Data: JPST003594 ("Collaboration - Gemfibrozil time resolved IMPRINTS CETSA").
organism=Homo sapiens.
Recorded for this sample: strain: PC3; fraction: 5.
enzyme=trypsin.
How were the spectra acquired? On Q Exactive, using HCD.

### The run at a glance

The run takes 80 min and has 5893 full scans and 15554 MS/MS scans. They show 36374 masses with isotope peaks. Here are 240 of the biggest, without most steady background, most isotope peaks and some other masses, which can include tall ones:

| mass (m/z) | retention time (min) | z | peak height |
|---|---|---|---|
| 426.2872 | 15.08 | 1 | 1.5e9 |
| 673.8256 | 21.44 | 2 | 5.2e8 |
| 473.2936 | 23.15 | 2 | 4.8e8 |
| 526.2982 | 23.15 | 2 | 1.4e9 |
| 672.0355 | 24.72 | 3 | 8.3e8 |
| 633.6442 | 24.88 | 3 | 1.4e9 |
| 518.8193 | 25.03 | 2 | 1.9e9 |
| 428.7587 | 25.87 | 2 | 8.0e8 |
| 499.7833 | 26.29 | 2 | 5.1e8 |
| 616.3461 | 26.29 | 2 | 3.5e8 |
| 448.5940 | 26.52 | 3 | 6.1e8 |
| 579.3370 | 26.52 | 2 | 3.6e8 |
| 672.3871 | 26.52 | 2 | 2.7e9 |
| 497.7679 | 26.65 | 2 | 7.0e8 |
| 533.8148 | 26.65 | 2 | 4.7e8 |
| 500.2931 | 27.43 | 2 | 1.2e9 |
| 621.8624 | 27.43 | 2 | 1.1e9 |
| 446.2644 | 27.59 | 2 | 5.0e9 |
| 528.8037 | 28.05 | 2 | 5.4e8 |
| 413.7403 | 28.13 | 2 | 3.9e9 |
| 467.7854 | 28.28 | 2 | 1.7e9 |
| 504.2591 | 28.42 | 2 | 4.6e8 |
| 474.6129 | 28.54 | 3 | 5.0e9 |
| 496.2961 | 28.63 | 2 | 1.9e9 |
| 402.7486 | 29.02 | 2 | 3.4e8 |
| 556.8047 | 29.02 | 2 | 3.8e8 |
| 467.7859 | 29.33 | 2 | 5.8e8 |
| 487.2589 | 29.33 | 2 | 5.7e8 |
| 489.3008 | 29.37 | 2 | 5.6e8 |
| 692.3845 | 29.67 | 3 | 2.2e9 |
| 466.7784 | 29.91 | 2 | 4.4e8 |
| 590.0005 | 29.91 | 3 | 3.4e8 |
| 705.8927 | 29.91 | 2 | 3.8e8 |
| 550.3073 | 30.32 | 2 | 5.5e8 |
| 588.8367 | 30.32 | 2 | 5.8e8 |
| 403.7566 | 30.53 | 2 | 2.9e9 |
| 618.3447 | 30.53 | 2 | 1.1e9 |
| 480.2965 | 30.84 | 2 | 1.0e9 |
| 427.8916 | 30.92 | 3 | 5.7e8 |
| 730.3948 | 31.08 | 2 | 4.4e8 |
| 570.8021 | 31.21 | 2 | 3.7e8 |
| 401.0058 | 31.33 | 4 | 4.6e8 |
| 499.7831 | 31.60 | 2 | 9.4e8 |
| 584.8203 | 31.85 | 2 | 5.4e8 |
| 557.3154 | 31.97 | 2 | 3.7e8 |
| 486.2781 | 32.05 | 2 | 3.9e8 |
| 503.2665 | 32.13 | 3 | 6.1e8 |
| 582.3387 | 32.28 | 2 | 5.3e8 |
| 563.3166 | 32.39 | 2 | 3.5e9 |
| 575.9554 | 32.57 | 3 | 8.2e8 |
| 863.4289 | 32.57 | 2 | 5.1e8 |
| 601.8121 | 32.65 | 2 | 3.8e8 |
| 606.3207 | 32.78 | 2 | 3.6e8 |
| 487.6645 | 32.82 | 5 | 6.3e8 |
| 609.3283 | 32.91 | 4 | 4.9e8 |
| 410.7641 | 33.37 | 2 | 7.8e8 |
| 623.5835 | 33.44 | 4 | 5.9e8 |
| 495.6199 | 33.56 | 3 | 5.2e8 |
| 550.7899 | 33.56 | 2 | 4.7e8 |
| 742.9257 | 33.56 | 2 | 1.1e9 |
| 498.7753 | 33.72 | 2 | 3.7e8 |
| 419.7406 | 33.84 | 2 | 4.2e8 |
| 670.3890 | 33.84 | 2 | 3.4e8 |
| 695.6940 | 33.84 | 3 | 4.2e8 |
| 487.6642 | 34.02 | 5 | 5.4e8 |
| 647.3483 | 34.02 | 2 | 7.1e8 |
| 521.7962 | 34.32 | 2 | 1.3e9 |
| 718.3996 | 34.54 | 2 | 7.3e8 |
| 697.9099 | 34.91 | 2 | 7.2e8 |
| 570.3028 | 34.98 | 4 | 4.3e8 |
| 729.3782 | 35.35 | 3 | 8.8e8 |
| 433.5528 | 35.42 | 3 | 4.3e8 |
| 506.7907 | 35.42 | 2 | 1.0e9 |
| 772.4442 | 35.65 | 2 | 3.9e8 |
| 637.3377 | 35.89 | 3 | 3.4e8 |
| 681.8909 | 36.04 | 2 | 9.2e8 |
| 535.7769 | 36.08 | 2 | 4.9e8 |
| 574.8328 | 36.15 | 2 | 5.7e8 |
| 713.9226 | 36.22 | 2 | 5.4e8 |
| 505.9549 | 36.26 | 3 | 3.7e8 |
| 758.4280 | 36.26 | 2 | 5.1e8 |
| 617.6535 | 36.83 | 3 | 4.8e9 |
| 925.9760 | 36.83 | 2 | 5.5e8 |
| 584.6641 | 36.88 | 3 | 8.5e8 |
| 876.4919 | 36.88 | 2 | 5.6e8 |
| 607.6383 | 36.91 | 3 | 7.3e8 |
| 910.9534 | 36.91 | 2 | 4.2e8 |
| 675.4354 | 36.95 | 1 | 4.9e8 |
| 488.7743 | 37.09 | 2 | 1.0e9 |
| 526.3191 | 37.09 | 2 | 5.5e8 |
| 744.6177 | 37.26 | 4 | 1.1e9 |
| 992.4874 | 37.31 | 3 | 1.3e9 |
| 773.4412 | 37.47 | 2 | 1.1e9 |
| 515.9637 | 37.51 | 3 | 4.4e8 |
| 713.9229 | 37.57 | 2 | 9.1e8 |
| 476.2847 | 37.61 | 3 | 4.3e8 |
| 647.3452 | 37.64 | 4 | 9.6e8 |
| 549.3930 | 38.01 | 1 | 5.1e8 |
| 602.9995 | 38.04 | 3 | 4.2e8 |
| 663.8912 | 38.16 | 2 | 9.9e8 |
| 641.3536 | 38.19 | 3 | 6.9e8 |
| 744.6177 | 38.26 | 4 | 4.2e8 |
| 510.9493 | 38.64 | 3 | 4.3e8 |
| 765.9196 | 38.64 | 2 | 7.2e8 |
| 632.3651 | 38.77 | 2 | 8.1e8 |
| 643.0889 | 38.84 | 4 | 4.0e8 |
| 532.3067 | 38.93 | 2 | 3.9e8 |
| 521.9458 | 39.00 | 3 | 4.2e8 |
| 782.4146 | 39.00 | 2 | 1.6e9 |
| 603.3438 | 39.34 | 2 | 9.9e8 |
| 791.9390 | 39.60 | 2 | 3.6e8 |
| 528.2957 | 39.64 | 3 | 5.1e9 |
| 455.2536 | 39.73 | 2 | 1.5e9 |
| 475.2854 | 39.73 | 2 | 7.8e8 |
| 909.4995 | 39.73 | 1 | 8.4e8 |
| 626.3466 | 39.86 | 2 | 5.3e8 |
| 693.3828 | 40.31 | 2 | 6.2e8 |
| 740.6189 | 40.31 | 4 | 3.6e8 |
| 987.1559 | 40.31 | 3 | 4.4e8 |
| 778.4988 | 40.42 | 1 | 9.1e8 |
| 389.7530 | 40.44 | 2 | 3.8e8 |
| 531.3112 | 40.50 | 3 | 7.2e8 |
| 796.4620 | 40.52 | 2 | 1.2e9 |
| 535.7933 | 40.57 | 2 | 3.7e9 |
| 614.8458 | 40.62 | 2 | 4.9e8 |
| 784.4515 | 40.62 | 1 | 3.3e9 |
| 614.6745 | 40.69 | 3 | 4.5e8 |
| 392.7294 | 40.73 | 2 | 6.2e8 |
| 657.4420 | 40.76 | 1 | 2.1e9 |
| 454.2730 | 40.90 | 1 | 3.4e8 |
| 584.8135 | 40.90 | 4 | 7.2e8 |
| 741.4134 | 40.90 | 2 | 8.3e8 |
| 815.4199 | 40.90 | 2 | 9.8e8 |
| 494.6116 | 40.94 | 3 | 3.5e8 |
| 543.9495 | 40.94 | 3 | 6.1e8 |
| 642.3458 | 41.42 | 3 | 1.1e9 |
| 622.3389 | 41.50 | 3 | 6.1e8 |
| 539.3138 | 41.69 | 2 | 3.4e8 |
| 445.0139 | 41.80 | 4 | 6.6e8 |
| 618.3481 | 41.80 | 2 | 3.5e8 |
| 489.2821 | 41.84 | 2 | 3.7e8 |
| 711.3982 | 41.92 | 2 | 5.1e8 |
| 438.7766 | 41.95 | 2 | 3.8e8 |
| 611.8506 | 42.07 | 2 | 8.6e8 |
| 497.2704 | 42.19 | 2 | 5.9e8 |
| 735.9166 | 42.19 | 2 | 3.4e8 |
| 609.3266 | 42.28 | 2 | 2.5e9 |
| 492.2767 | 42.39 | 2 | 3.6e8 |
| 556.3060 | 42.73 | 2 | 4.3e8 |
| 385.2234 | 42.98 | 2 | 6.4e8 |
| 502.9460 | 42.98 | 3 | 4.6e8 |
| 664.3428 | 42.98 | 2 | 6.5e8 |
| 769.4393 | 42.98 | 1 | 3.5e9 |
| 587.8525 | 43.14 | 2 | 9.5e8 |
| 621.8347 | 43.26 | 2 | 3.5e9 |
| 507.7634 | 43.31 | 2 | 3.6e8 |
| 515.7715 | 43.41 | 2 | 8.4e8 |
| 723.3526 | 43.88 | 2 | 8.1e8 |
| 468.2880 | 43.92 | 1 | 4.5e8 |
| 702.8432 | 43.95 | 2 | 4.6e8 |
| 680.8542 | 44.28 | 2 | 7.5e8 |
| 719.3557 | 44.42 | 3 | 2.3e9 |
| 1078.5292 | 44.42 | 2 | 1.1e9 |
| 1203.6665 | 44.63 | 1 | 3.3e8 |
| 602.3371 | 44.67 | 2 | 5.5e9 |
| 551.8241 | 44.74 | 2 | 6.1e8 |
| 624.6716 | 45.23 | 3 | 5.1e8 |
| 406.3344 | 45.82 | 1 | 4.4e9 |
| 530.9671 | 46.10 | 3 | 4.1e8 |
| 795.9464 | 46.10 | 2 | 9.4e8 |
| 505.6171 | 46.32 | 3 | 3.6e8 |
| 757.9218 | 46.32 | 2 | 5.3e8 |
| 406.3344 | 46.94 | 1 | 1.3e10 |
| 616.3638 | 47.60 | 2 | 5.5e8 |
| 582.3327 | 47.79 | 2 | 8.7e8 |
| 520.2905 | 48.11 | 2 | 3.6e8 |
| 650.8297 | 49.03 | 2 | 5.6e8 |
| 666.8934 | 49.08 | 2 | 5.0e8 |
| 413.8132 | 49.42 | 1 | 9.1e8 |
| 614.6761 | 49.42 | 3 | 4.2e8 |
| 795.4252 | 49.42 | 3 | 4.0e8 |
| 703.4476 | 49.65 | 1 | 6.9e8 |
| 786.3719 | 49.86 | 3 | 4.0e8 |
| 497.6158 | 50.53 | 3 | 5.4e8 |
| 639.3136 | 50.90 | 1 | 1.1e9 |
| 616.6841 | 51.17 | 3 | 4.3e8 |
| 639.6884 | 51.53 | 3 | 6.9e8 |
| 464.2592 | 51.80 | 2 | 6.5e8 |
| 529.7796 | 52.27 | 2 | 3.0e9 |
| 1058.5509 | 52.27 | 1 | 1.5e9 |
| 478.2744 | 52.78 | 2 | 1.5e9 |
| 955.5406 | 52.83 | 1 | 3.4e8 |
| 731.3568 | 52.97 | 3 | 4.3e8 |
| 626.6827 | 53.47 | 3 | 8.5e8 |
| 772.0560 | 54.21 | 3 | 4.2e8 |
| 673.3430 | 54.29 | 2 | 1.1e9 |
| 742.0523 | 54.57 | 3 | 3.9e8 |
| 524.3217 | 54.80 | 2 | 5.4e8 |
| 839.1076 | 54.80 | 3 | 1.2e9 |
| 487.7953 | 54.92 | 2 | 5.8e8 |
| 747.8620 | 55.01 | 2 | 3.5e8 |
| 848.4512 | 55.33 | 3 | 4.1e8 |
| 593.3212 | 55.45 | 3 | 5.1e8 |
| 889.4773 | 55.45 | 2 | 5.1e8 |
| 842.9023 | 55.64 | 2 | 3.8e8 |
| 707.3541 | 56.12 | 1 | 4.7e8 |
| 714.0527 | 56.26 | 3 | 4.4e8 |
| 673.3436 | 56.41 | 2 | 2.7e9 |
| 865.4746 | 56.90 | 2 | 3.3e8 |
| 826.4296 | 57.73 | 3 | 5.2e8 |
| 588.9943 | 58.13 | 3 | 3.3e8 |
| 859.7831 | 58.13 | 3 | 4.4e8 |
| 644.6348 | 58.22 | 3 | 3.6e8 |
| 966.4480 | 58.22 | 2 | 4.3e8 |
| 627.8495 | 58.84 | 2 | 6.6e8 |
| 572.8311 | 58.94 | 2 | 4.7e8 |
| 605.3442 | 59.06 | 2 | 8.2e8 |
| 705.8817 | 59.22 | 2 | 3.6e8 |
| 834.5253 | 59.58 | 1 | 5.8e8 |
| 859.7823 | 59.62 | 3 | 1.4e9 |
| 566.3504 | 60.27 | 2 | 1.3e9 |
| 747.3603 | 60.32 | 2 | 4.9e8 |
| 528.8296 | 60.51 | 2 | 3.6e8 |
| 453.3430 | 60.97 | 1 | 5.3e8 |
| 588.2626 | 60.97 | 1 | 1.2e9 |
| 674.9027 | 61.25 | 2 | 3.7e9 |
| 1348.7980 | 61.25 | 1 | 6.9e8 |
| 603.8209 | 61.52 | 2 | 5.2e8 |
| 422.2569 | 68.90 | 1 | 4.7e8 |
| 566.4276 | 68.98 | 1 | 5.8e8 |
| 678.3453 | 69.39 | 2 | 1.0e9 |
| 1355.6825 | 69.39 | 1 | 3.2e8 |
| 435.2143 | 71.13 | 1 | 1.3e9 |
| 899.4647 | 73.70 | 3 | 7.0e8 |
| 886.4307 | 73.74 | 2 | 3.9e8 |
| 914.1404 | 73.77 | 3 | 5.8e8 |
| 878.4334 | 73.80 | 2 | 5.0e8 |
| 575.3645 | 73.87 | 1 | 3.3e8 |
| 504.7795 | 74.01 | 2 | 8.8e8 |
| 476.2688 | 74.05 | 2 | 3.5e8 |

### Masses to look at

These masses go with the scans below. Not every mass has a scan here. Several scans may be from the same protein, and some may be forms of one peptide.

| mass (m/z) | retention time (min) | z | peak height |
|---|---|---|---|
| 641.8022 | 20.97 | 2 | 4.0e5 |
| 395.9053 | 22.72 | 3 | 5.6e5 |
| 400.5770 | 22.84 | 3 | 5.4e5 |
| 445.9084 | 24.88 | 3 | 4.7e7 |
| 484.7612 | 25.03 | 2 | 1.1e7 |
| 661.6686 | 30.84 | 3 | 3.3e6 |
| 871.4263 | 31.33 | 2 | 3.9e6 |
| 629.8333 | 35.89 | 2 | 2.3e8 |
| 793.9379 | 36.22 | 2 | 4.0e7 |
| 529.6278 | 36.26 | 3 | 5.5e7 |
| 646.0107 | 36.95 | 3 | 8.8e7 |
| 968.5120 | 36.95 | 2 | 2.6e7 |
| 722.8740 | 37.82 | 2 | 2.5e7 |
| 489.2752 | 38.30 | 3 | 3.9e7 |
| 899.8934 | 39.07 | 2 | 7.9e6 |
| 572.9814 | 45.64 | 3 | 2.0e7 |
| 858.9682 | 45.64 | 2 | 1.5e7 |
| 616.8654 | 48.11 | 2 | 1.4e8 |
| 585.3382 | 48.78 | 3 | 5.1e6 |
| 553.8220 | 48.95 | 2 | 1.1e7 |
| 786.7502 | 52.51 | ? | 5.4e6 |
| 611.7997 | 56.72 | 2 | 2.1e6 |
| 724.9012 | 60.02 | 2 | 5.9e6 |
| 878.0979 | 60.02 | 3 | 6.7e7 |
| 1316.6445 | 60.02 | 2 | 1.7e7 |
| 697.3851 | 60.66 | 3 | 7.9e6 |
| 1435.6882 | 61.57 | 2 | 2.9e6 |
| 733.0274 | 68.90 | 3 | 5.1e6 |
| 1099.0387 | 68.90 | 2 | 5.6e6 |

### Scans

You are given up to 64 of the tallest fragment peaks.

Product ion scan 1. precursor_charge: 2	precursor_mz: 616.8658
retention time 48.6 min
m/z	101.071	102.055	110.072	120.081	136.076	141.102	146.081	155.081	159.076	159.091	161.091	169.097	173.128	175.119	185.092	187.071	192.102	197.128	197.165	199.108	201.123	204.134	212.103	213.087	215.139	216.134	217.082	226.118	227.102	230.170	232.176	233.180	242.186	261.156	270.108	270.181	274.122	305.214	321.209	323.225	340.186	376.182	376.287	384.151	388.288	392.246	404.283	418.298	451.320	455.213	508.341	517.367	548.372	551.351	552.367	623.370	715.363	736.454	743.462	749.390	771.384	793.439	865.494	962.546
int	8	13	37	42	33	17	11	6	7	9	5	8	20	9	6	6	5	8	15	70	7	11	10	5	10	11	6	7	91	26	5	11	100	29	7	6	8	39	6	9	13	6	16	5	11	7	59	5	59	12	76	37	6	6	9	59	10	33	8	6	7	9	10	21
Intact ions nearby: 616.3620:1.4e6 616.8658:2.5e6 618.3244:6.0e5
Match: none found

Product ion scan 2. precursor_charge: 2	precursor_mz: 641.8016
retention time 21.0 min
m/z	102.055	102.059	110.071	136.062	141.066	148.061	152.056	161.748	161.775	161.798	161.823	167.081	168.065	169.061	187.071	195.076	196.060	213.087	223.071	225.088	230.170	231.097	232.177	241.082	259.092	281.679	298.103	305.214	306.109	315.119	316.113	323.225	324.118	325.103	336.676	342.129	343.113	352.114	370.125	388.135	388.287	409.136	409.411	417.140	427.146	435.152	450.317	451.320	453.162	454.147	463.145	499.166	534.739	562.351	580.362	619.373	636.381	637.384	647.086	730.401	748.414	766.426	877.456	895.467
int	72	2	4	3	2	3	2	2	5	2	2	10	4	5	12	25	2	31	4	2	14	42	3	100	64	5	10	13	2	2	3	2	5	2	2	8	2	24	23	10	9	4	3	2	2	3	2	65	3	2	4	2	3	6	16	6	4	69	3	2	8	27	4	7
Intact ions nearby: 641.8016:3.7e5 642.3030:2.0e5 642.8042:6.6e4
Match: EEEEEGEK(tmtpro)
Match probability: 99%
Source protein: Coiled-coil domain-containing protein 12 (CCDC12, Q8WUD4)
Peak identities: 102.06: a1, 169.06: internal EG-18, 187.07: internal EG, 231.10: a2, 241.08: b2-18, 259.09: b2, 298.10: internal EEG-18, 305.21: intact tag, 316.11: internal EEG, 370.13: b3-18, 388.14: b3, 451.32: y1, 499.17: b4-18, 562.35: y2-18, 580.36: y2, 619.37: y3-18, 637.38: y3, 748.41: y4-18, 766.43: y4, 877.46: y5-18, 895.47: y5

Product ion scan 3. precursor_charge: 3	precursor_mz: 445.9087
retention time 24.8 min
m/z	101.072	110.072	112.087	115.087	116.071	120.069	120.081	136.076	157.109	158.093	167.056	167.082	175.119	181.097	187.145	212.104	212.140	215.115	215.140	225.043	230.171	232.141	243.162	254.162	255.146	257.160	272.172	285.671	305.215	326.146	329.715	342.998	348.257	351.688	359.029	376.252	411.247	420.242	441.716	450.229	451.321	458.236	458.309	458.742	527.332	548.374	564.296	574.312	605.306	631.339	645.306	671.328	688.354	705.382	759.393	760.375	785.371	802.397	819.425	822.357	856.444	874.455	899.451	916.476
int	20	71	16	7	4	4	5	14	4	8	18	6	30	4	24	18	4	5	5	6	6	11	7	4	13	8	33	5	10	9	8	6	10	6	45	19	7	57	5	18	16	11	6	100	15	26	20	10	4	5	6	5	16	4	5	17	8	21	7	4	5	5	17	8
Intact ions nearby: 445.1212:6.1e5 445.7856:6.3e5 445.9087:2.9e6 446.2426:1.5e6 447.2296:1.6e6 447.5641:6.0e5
Match: (tmtpro)-DPNNYRPR
Match probability: 99%
Source protein: ATP-binding cassette sub-family E member 1 (ABCE1, P61221)
Peak identities: 112.09: imm R-17, 136.08: imm Y, 157.11: y1-18, 158.09: y1-17, 175.12: y1, 212.10: internal PN, 254.16: y2-18, 255.15: y2-17, 272.17: y2, 305.22: intact tag, 326.15: internal PNN, 411.25: y3-17, 420.24: b1, 450.23: y7-17(2+), 458.74: y7(2+), 574.31: y4-17, 631.34: b3, 688.35: y5-17, 705.38: y5, 802.40: y6-17, 819.43: y6, 899.45: y7-17, 916.48: y7

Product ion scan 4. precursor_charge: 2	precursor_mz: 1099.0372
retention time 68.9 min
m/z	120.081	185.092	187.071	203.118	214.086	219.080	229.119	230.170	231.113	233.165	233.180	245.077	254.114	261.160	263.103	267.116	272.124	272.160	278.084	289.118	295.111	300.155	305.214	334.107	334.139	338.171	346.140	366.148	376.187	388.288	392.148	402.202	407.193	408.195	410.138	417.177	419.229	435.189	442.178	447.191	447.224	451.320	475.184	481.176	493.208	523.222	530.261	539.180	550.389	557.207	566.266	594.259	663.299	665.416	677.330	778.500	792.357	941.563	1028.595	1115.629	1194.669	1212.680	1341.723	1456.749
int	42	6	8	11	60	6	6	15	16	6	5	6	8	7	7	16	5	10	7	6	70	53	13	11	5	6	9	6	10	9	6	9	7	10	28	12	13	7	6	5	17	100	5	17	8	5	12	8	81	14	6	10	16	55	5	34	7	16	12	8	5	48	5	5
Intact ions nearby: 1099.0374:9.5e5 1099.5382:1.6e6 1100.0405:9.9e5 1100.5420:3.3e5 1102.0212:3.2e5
Match: ADIFM(ox)FDEPSSYLDVK(tmtpro)
Match probability: 99%
Source protein: ATP-binding cassette sub-family E member 1 (ABCE1, P61221)
Peak identities: 120.08: imm F, 185.09: internal PS, 187.07: b2, 229.12: internal DI, 233.17: internal IF-28, 245.08: internal DE, 254.11: internal PSS-18, 261.16: internal IF, 263.10: internal FD, 267.12: internal FM(ox)-28, 272.12: internal PSS, 272.16: a3, 295.11: internal FM(ox), 300.16: b3, 305.21: intact tag, 376.19: internal DIF, 392.15: internal FDE, 408.20: internal IFM(ox), 410.14: internal M(ox)FD, 419.23: a4, 435.19: internal PSSY, 442.18: internal FM(ox)F, 447.22: b4, 451.32: y1, 523.22: internal DIFM(ox), 530.26: b5-64, 539.18: internal M(ox)FDE, 550.39: y2, 557.21: internal FM(ox)FD, 566.27: a5, 594.26: b5, 663.30: internal PSSYLD, 665.42: y3, 677.33: b6-64, 778.50: y4, 792.36: b7-64, 941.56: y5, 1028.60: y6, 1115.63: y7, 1194.67: y8-18, 1212.68: y8, 1341.72: y9, 1456.75: y10

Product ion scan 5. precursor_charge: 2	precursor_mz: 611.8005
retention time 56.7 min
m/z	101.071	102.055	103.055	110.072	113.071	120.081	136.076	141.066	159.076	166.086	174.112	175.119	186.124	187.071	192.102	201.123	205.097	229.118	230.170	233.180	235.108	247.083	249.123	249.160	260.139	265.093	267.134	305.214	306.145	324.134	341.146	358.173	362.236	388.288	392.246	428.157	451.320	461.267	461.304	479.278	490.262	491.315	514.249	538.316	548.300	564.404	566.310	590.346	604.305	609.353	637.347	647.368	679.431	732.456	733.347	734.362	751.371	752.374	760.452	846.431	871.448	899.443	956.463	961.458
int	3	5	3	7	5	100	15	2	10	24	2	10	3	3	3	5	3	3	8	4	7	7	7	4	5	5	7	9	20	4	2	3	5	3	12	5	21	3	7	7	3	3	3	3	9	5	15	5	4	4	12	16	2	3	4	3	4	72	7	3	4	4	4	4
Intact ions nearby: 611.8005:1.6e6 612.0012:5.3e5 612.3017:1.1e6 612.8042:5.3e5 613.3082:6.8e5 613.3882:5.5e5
Match: (tmtpro)-SSSADFGTF
Match probability: 99%
Source protein: Arf-GAP domain and FG repeat-containing protein 1 (AGFG1, P52594)
Peak identities: 120.08: imm F, 141.07: internal SA-18, 159.08: internal SA, 166.09: y1, 187.07: internal AD, 205.10: internal FG, 249.12: y2-18, 267.13: y2, 305.21: intact tag, 306.15: y3-18, 392.25: b1, 461.27: b2-18, 479.28: b2, 538.32: a3, 548.30: b3-18, 566.31: b3, 609.35: a4, 637.35: b4, 734.36: b5-18, 752.37: b5, 871.45: a6, 899.44: b6, 956.46: b7

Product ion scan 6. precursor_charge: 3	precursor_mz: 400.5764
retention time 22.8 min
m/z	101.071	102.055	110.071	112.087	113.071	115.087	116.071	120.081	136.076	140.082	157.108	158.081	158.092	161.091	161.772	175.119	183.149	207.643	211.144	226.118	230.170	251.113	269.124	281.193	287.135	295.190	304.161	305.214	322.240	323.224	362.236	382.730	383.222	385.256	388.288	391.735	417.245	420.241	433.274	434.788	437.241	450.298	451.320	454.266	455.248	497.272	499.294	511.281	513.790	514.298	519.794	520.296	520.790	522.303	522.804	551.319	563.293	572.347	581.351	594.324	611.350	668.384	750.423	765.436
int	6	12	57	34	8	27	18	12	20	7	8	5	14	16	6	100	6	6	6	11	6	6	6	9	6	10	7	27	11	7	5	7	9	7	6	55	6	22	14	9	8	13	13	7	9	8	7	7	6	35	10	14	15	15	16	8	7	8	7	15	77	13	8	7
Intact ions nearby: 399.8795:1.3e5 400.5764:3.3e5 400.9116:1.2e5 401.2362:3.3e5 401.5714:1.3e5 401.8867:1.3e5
Match: (tmtpro)-QRPPLER
Match probability: 99%
Source protein: RNA-binding protein FXR2 (FXR2, P51116)
Peak identities: 101.07: imm Q, 102.06: imm E, 112.09: imm R-17, 157.11: y1-18, 158.09: y1-17, 175.12: y1, 287.14: y2-17, 295.19: b2(2+), 304.16: y2, 305.21: intact tag, 417.25: y3, 433.27: b1, 437.24: internal PPLE, 497.27: y4-17, 514.30: y4, 572.35: b2-17, 594.32: y5-17, 611.35: y5, 750.42: y6-17

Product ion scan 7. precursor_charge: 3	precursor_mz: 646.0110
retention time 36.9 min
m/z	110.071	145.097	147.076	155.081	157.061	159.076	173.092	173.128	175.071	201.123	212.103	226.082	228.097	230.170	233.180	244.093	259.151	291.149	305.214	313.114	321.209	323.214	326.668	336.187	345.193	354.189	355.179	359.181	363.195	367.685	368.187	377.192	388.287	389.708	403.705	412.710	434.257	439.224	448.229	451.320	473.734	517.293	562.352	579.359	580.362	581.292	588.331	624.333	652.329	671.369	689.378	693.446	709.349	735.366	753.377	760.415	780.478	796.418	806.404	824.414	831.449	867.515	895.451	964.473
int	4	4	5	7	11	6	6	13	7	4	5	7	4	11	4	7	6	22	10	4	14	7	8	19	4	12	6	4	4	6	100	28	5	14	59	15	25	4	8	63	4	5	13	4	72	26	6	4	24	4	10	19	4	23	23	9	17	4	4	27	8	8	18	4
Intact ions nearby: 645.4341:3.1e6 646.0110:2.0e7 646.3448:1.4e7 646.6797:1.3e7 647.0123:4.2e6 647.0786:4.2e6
Match: (tmtpro)-EM(ox)ATAASSSSLEK(tmtpro)
Match probability: 99%
Source protein: Actin, cytoplasmic 2 (ACTG1, P63261) (or a close relative)
Peak identities: 145.10: internal AT-28, 147.08: internal SS-28, 155.08: internal AT-18, 157.06: internal SS-18, 159.08: internal AS, 173.09: internal AT, 173.13: internal SL-28, 175.07: internal SS, 201.12: internal SL, 305.21: intact tag, 434.26: b1, 451.32: y1, 517.29: b2-64, 562.35: y2-18, 580.36: y2, 581.29: b2, 588.33: b3-64, 624.33: a3, 652.33: b3, 689.38: b4-64, 693.45: y3, 735.37: b4-18, 753.38: b4, 760.42: b5-64, 780.48: y4, 796.42: a5, 806.40: b5-18, 824.41: b5, 831.45: b6-64, 867.52: y5, 895.45: b6, 964.47: b7-18

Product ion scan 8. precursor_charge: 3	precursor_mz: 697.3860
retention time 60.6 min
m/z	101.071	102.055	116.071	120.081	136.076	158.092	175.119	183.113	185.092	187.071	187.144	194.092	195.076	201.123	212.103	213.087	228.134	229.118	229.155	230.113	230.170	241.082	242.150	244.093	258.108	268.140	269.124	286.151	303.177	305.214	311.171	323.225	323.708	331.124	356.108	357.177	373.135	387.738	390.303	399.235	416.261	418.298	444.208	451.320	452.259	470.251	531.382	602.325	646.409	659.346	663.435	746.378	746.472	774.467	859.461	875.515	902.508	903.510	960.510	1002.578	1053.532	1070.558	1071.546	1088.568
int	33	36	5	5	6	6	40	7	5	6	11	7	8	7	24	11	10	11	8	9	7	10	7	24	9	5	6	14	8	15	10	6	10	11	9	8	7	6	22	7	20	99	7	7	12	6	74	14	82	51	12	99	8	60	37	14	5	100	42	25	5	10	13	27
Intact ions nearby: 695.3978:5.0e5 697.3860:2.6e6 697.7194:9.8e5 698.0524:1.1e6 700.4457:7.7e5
Match: (tmtpro)-IIDQEVQTLSGGELQR
Match probability: 99%
Source protein: ATP-binding cassette sub-family E member 1 (ABCE1, P61221)
Peak identities: 101.07: imm Q, 102.06: imm E, 158.09: y1-17, 175.12: y1, 183.11: internal LS-18, 187.07: internal GE, 201.12: internal LS, 212.10: internal QT-18, 228.13: internal VQ, 229.12: internal ID, 230.11: internal QT, 242.15: internal LQ, 244.09: internal DQ, 258.11: internal QE, 286.15: y2-17, 303.18: y2, 305.21: intact tag, 331.12: internal SGGE, 357.18: internal IDQ, 373.14: internal DQE, 390.30: a1, 399.24: y3-17, 416.26: y3, 418.30: b1, 531.38: b2, 602.33: y5, 646.41: b3, 659.35: y6, 746.38: y7, 746.47: a4, 774.47: b4, 859.46: y8, 875.52: a5, 903.51: b5, 960.51: y9, 1002.58: b6, 1070.56: y10-18, 1071.55: y10-17, 1088.57: y10

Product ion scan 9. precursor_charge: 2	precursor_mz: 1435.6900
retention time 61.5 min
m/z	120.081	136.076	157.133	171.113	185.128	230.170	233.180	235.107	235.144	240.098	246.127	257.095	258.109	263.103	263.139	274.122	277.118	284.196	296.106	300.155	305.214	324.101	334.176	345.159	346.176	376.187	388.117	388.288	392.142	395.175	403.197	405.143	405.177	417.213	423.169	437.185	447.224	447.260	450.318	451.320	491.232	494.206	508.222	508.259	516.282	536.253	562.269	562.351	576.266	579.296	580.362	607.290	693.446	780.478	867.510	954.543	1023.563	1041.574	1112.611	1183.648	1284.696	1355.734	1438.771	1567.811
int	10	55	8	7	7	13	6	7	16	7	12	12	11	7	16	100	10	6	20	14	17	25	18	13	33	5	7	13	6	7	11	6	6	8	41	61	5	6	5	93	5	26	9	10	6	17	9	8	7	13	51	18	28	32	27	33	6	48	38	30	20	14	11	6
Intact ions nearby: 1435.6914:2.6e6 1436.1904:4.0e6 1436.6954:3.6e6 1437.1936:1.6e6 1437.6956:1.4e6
Compared with scan 7, the neutral mass is about 934.35 Da heavier. Recurring here: scan 7's y1, y2, y3, y4 and y5.
Match: LC(cam)YVALDFEQEM(ox)ATAASSSSLEK(tmtpro)
Match probability: 99%
Source protein: Actin, cytoplasmic 2 (ACTG1, P63261) (or a close relative)
Peak identities: 120.08: imm F, 136.08: imm Y, 157.13: internal AL-28, 171.11: internal VA, 185.13: internal AL, 235.11: internal DF-28, 235.14: internal YV-28, 240.10: internal EQ-18, 246.13: a2, 258.11: internal EQ, 263.10: internal DF, 263.14: internal YV, 274.12: b2, 277.12: internal FE, 284.20: internal VAL, 296.11: internal C(cam)Y-28, 300.16: internal ALD, 305.21: intact tag, 324.10: internal C(cam)Y, 334.18: internal YVA, 376.19: internal LDF, 392.14: internal DFE, 405.14: internal QEM(ox), 405.18: internal FEQ, 423.17: internal C(cam)YV, 437.19: b3, 447.22: internal ALDF, 447.26: internal YVAL, 451.32: y1, 494.21: internal C(cam)YVA, 508.26: a4, 536.25: b4, 562.35: y2-18, 579.30: a5, 580.36: y2, 607.29: b5, 693.45: y3, 780.48: y4, 867.51: y5, 954.54: y6, 1023.56: y7-18, 1041.57: y7, 1112.61: y8, 1183.65: y9, 1284.70: y10, 1355.73: y11, 1438.77: y12-64, 1567.81: y13-64

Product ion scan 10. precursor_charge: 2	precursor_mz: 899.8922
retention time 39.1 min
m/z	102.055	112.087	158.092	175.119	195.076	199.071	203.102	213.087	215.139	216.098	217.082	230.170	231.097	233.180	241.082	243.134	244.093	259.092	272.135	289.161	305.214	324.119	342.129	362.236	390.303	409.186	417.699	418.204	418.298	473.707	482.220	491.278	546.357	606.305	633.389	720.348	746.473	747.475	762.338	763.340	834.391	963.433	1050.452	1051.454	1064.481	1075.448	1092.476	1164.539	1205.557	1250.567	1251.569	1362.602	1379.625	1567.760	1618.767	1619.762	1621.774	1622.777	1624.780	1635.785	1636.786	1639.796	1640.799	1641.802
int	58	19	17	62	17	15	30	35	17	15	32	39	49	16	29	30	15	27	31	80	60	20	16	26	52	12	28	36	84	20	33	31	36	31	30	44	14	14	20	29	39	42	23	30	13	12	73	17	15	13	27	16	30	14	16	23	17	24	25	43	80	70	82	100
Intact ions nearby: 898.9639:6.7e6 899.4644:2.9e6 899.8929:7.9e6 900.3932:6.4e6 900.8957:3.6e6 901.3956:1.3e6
Match: (tmtpro)-GEDNNEELEETES
Match probability: 99%
Source protein: Roundabout homolog 1 (ROBO1, Q9Y6N7)
Peak identities: 102.06: imm E, 217.08: y2-18, 305.21: intact tag, 362.24: b1, 491.28: b2, 606.31: b3, 720.35: b4, 834.39: b5, 963.43: b6, 1064.48: a7, 1075.45: b7-17, 1092.48: b7, 1205.56: b8

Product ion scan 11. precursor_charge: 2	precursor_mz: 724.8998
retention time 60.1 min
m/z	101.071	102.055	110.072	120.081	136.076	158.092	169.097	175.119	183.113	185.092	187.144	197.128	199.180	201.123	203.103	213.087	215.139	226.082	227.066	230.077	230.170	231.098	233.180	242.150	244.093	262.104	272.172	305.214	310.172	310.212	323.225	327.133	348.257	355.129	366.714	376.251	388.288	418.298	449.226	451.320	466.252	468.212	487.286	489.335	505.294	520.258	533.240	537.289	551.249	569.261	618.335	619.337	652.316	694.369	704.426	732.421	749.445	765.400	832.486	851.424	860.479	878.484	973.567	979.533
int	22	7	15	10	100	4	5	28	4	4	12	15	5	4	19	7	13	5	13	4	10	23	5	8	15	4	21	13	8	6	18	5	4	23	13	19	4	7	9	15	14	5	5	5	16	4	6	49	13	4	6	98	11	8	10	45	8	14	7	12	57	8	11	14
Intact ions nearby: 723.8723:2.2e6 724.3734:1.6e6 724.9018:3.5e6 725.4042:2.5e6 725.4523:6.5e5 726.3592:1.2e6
Match: (tmtpro)-AENLQLLTEN
Match probability: 99%
Source protein: Protein HEXIM1 (HEXIM1, O94992)
Peak identities: 101.07: imm Q, 102.06: imm E, 244.09: y2-18, 262.10: y2, 305.21: intact tag, 348.26: a1, 376.25: b1, 487.29: b2-18, 505.29: b2, 619.34: b3, 704.43: a4, 732.42: b4, 832.49: a5, 860.48: b5, 973.57: b6

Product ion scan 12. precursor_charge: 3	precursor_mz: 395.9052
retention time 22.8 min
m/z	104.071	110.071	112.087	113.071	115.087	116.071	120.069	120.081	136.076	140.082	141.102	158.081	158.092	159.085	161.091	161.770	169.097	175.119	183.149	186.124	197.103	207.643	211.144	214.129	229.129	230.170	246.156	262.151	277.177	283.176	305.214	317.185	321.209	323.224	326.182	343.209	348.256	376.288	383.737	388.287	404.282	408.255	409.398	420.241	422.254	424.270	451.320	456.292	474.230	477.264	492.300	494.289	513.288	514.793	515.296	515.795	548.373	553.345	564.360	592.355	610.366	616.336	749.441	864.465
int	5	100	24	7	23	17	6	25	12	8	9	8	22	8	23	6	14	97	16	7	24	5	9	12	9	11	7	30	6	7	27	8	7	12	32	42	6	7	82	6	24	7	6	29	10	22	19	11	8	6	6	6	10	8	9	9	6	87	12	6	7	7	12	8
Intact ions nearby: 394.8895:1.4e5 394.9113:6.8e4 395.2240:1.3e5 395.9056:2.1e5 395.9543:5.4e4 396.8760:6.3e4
Match: (tmtpro)-DGRPLPAR
Match probability: 99%
Source protein: Lysosomal cobalamin transport escort protein LMBD1 (LMBRD1, Q9NUN5)
Peak identities: 112.09: imm R-17, 141.10: internal PA-28, 158.09: y1-17, 169.10: internal PA, 175.12: y1, 183.15: internal PL-28, 211.14: internal PL, 214.13: internal GR, 229.13: y2-17, 246.16: y2, 277.18: y5(2+), 305.21: intact tag, 317.19: b3(2+), 326.18: y3-17, 343.21: y3, 383.74: y7(2+), 420.24: b1, 422.25: b5(2+), 424.27: internal GRPL, 456.29: y4, 477.26: b2, 553.35: y5, 616.34: b3-17, 749.44: y7-17

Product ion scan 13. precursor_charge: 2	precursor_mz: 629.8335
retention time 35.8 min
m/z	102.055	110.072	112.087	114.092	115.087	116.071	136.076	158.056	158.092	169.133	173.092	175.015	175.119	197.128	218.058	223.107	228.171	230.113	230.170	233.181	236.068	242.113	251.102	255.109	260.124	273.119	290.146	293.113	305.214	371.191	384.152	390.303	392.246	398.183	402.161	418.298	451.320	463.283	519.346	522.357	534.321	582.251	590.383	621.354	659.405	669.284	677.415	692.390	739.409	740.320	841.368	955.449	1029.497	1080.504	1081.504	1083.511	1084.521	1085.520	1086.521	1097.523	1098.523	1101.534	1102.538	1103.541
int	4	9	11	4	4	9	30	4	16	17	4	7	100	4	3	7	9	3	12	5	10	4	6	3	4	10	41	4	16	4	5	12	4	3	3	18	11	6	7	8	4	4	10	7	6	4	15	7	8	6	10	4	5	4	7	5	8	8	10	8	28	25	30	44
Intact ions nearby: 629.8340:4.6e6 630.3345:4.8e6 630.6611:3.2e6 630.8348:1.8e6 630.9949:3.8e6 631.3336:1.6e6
Match: (tmtpro)-ITASYEDR
Match probability: 99%
Source protein: Junctional adhesion molecule A (F11R, Q9Y624)
Peak identities: 102.06: imm E, 112.09: imm R-17, 136.08: imm Y, 158.09: y1-17, 173.09: internal TA, 175.12: y1, 223.11: internal SY-28, 242.11: internal TAS-18, 251.10: internal SY, 260.12: internal TAS, 273.12: y2-17, 290.15: y2, 293.11: internal YE, 305.21: intact tag, 390.30: a1, 402.16: y3-17, 418.30: b1, 519.35: b2, 582.25: y4, 590.38: b3, 659.41: b4-18, 669.28: y5, 677.42: b4, 740.32: y6, 841.37: y7

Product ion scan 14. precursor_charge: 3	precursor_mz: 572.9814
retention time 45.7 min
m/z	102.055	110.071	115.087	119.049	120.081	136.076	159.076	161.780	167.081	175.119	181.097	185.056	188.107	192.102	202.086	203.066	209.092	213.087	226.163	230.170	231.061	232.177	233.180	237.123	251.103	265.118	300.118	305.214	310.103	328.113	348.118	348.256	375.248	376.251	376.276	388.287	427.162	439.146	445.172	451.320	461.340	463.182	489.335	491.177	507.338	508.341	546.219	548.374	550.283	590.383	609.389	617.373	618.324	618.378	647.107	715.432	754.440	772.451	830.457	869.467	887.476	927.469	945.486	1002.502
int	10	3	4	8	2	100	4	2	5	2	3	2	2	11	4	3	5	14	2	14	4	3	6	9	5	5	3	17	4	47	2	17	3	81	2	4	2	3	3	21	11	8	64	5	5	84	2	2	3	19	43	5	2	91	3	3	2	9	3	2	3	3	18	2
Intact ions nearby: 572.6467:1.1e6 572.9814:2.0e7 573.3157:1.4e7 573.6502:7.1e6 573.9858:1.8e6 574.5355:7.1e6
Match: (tmtpro)-AIEPN(deam)DYTGK(tmtpro)
Match probability: 99%
Source protein: Gamma-glutamylcyclotransferase (GGCT, O75223)
Peak identities: 102.06: imm E, 136.08: imm Y, 159.08: internal TG, 203.07: internal N(deam)D-28, 213.09: internal PN(deam), 226.16: y1(2+), 231.06: internal N(deam)D, 237.12: internal YT-28, 265.12: internal YT, 305.21: intact tag, 328.11: internal PN(deam)D, 348.26: a1, 376.25: b1, 451.32: y1, 461.34: a2, 489.34: b2, 491.18: internal PN(deam)DY, 508.34: y2, 550.28: y7(2+), 590.38: a3, 609.39: y3, 618.38: b3, 715.43: b4, 754.44: y4-18, 772.45: y4, 830.46: b5, 869.47: y5-18, 887.48: y5, 927.47: b6-18, 945.49: b6, 1002.50: y6

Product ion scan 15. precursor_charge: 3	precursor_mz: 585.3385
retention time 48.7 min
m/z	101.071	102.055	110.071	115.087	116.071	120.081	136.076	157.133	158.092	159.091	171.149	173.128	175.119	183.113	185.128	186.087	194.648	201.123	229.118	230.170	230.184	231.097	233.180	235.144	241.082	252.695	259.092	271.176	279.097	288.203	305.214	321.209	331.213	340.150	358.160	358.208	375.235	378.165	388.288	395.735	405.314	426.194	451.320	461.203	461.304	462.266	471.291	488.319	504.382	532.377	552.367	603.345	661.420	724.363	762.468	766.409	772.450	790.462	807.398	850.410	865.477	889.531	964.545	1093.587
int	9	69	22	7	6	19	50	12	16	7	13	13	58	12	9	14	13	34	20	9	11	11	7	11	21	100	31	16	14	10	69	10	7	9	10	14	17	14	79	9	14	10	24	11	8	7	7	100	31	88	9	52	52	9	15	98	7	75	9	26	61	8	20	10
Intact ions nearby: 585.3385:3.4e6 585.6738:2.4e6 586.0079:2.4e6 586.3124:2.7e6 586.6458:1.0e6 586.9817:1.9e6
Match: (tmtpro)-KVEEVVYDLSIR
Match probability: 50%
Not ruled out: K(tmtpro)VEEVVYDLSIR (50%)
Source protein: Translin (TSN, Q15631)
Peak identities under the best match: 102.06: imm E, 136.08: imm Y, 158.09: y1-17, 173.13: internal LS-28, 175.12: y1, 183.11: internal LS-18, 201.12: internal LS, 229.12: internal VE, 231.10: internal EE-28, 241.08: internal EE-18, 259.09: internal EE, 271.18: y2-17, 279.10: internal YD, 288.20: y2, 305.21: intact tag, 331.21: b3(2+), 340.15: internal VEE-18, 358.16: internal VEE, 358.21: y3-17, 375.24: y3, 378.17: internal VYD, 395.74: b4(2+), 405.31: a1, 471.29: y4-17, 488.32: y4, 504.38: a2, 532.38: b2, 603.35: y5, 661.42: b3, 762.47: a4, 766.41: y6, 772.45: b4-18, 790.46: b4, 865.48: y7, 889.53: b5, 964.55: y8, 1093.59: y9

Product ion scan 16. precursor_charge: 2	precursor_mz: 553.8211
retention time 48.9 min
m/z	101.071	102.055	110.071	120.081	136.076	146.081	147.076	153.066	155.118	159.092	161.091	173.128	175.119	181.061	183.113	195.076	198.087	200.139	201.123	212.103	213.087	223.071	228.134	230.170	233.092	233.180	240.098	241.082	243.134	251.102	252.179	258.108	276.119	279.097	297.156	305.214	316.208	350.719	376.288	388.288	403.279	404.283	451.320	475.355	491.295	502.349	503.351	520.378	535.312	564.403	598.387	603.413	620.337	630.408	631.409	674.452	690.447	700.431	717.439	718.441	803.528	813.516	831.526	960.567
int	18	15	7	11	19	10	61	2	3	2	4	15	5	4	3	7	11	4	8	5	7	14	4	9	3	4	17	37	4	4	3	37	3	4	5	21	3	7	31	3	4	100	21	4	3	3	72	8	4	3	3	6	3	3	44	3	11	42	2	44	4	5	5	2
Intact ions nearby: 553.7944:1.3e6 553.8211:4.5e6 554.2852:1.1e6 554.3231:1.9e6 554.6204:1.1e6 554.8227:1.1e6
Match: (tmtpro)-VVQSLEQ
Match probability: 98%
Source protein: Translin (TSN, Q15631)
Peak identities: 101.07: imm Q, 102.06: imm E, 147.08: y1, 173.13: internal SL-28, 183.11: internal SL-18, 200.14: internal VQ-28, 201.12: internal SL, 228.13: internal VQ, 243.13: internal LE, 258.11: y2-18, 276.12: y2, 305.21: intact tag, 376.29: a1, 404.28: b1, 475.36: a2, 503.35: b2, 603.41: a3, 631.41: b3, 690.45: a4, 700.43: b4-18, 718.44: b4, 803.53: a5, 813.52: b5-18, 831.53: b5, 960.57: b6

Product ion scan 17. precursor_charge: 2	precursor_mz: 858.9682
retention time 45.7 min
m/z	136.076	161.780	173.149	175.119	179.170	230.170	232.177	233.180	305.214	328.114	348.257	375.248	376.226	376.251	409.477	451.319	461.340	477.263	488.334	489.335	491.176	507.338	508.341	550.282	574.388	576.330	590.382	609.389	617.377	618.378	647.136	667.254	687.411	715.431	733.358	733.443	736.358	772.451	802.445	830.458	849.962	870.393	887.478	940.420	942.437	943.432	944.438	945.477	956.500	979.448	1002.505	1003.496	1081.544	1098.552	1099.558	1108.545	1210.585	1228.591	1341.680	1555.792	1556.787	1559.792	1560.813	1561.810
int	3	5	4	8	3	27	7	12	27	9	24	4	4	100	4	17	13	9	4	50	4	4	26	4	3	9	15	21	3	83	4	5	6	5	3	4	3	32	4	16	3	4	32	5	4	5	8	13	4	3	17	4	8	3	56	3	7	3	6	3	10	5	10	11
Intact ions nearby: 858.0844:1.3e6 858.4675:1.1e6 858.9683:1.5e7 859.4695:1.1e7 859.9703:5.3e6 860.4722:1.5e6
Same neutral mass as scan 14, at another charge and at about the same time. Shared peaks include that scan's b6, y1, y2, y3, y4, y5, y6 and y7(2+).
Match: (tmtpro)-AIEPN(deam)DYTGK(tmtpro)
Match probability: 99%
Source protein: Gamma-glutamylcyclotransferase (GGCT, O75223)
Peak identities: 136.08: imm Y, 305.21: intact tag, 328.11: internal PN(deam)D, 348.26: a1, 376.25: b1, 451.32: y1, 461.34: a2, 489.34: b2, 491.18: internal PN(deam)DY, 508.34: y2, 550.28: y7(2+), 590.38: a3, 609.39: y3, 618.38: b3, 715.43: b4, 772.45: y4, 830.46: b5, 849.96: parent-18(2+), 887.48: y5, 945.48: b6, 1002.51: y6, 1081.54: y7-18, 1099.56: y7, 1108.55: b7, 1210.59: y8-18, 1228.59: y8, 1341.68: y9

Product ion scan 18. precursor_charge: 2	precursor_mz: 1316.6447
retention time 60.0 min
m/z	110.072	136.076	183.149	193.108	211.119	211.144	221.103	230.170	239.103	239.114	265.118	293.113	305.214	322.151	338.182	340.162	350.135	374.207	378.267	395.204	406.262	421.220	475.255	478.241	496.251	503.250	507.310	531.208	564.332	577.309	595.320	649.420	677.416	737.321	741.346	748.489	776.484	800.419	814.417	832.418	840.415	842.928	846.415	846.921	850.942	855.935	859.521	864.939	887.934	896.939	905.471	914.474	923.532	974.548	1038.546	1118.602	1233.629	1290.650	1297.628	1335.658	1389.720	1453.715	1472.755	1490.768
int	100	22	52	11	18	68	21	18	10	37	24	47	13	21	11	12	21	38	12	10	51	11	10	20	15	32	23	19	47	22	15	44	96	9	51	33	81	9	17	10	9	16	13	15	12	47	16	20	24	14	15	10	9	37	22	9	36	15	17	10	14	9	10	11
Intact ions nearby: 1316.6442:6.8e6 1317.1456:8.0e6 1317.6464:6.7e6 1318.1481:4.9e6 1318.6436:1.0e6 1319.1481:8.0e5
Match: (tmtpro)-TTGIVM(ox)DSGDGVTHTVPIYEGY
Match probability: 99%
Source protein: Actin, cytoplasmic 2 (ACTG1, P63261) (or a close relative)
Peak identities: 110.07: imm H, 136.08: imm Y, 183.15: internal PI-28, 211.12: internal TH-28, 211.14: internal PI, 221.10: internal TH-18, 239.10: y2, 239.11: internal TH, 265.12: internal YE-28, 293.11: internal YE, 305.21: intact tag, 322.15: internal THT-18, 338.18: internal VTH, 340.16: internal THT, 350.14: y3-18, 374.21: internal PIY, 378.27: a1, 395.20: internal GVTH, 406.26: b1, 503.25: internal PIYE, 507.31: b2, 531.21: y4, 564.33: b3, 649.42: a4, 677.42: b4, 741.35: y6, 748.49: a5, 776.48: b5, 840.42: y7, 846.42: b14(2+), 846.92: b14(2+)+i, 859.52: b6-64, 887.93: b15-18(2+), 896.94: b15(2+), 974.55: b7-64, 1038.55: b7, 1118.60: b9-64, 1233.63: b10-64, 1290.65: b11-64, 1297.63: b10, 1335.66: y12, 1389.72: b12-64, 1453.72: b12, 1490.77: b13-64

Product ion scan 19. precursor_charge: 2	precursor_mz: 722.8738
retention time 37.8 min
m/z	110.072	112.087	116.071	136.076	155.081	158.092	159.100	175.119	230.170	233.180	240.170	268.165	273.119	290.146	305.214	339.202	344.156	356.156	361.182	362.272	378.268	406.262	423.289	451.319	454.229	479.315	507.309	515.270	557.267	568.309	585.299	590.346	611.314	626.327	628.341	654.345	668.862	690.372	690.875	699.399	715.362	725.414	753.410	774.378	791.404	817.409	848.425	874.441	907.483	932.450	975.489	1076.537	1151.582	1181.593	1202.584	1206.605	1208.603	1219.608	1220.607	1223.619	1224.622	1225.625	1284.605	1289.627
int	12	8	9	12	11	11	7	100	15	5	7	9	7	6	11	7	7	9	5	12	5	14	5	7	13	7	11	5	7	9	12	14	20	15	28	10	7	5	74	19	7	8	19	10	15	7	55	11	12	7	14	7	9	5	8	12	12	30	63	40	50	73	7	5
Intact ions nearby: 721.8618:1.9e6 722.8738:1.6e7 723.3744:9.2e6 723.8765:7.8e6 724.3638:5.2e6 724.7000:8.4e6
Match: (tmtpro)-TTM(ox)YPGIADR
Match probability: 99%
Source protein: Actin, cytoplasmic 2 (ACTG1, P63261) (or a close relative)
Peak identities: 112.09: imm R-17, 136.08: imm Y, 158.09: y1-17, 175.12: y1, 268.17: internal PGI, 273.12: y2-17, 290.15: y2, 305.21: intact tag, 339.20: internal PGIA, 344.16: y3-17, 361.18: y3, 378.27: a1, 406.26: b1, 454.23: internal PGIAD, 479.32: a2, 507.31: b2, 590.35: b3-64, 611.31: y6-17, 628.34: y6, 654.35: b3, 690.88: parent-64(2+), 753.41: b4-64, 774.38: y7-17, 791.40: y7, 817.41: b4, 874.44: y8-64, 907.48: b6-64, 975.49: y9-64

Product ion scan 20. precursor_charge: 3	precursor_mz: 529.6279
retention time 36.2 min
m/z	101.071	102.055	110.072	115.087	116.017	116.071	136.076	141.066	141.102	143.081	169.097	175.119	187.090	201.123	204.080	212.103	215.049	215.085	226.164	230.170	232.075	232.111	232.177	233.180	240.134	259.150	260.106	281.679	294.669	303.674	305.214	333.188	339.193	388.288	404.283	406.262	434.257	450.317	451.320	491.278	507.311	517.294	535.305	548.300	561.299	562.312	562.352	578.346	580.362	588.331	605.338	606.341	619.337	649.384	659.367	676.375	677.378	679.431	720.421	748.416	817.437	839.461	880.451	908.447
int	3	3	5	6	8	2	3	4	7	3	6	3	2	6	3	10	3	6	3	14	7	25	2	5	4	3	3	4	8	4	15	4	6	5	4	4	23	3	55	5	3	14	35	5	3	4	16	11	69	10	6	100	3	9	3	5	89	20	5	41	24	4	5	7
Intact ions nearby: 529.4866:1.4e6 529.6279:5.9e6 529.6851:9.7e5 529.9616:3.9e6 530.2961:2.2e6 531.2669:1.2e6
Match: (tmtpro)-ETAAAC(cam)VEK(tmtpro)
Match probability: 99%
Source protein: Translin (TSN, Q15631)
Peak identities: 102.06: imm E, 115.09: internal AA-28, 143.08: internal AA, 204.08: internal AC(cam)-28, 226.16: y1(2+), 232.08: internal AC(cam), 232.11: internal C(cam)V-28, 260.11: internal C(cam)V, 281.68: y2-18(2+), 305.21: intact tag, 406.26: a1, 434.26: b1, 451.32: y1, 507.31: a2, 517.29: b2-18, 535.31: b2, 562.35: y2-18, 578.35: a3, 580.36: y2, 588.33: b3-18, 606.34: b3, 649.38: a4, 659.37: b4-18, 677.38: b4, 679.43: y3, 720.42: a5, 748.42: b5, 839.46: y4, 880.45: a6, 908.45: b6

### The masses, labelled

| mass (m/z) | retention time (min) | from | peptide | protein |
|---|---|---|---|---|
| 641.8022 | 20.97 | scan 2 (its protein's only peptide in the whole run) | EEEEEGEK(tmtpro) | CCDC12 (rests on one peptide) |
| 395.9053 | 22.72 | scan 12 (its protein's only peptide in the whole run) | (tmtpro)-DGRPLPAR | LMBRD1 (rests on one peptide) |
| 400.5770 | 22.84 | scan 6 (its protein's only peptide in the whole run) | (tmtpro)-QRPPLER | FXR2 (rests on one peptide) |
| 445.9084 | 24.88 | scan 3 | (tmtpro)-DPNNYRPR | ABCE1 |
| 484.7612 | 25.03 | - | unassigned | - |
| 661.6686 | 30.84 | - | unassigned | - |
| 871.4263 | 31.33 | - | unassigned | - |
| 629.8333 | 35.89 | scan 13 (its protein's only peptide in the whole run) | (tmtpro)-ITASYEDR | F11R (rests on one peptide) |
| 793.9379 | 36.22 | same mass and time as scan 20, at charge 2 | (tmtpro)-ETAAAC(cam)VEK(tmtpro) | TSN |
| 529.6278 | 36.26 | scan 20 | (tmtpro)-ETAAAC(cam)VEK(tmtpro) | TSN |
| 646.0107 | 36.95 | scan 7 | (tmtpro)-EM(ox)ATAASSSSLEK(tmtpro) | ACTG1 (or a close relative) |
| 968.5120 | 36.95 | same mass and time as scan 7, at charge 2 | (tmtpro)-EM(ox)ATAASSSSLEK(tmtpro) | ACTG1 (or a close relative) |
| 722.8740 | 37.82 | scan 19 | (tmtpro)-TTM(ox)YPGIADR | ACTG1 (or a close relative) |
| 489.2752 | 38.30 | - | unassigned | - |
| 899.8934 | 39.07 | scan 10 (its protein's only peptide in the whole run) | (tmtpro)-GEDNNEELEETES | ROBO1 (rests on one peptide) |
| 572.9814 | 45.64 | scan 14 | (tmtpro)-AIEPN(deam)DYTGK(tmtpro) | GGCT |
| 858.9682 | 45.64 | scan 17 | (tmtpro)-AIEPN(deam)DYTGK(tmtpro) | GGCT |
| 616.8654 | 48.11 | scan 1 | unassigned | - |
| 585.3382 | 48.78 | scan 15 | (tmtpro)-KVEEVVYDLSIR (site uncertain) | TSN |
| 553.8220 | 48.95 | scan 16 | (tmtpro)-VVQSLEQ | TSN |
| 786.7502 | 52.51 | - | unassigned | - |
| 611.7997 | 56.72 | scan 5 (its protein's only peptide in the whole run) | (tmtpro)-SSSADFGTF | AGFG1 (rests on one peptide) |
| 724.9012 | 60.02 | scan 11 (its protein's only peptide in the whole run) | (tmtpro)-AENLQLLTEN | HEXIM1 (rests on one peptide) |
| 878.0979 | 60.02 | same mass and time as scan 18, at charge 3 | (tmtpro)-TTGIVM(ox)DSGDGVTHTVPIYEGY | ACTG1 (or a close relative) |
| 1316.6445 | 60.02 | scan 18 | (tmtpro)-TTGIVM(ox)DSGDGVTHTVPIYEGY | ACTG1 (or a close relative) |
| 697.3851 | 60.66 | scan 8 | (tmtpro)-IIDQEVQTLSGGELQR | ABCE1 |
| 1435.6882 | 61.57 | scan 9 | LC(cam)YVALDFEQEM(ox)ATAASSSSLEK(tmtpro) | ACTG1 (or a close relative) |
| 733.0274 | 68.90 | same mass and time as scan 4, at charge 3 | ADIFM(ox)FDEPSSYLDVK(tmtpro) | ABCE1 |
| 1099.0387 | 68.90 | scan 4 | ADIFM(ox)FDEPSSYLDVK(tmtpro) | ABCE1 |

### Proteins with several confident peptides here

- Scans 3, 4 and 8: 3 peptides of ATP-binding cassette sub-family E member 1 (ABCE1, P61221). These scans cover residues 235-250, 454-469 and 569-576 of its 599 residues.
- Scans 7, 9, 18 and 19: 4 peptides of Actin, cytoplasmic 2 (ACTG1, P63261). These scans cover residues 148-169, 216-238 and 303-312 of its 375 residues. Each could also come from a close relative.
- Scans 15, 16 and 20: 3 peptides of Translin (TSN, Q15631). These scans cover residues 27-33, 204-215 and 220-228 of its 228 residues.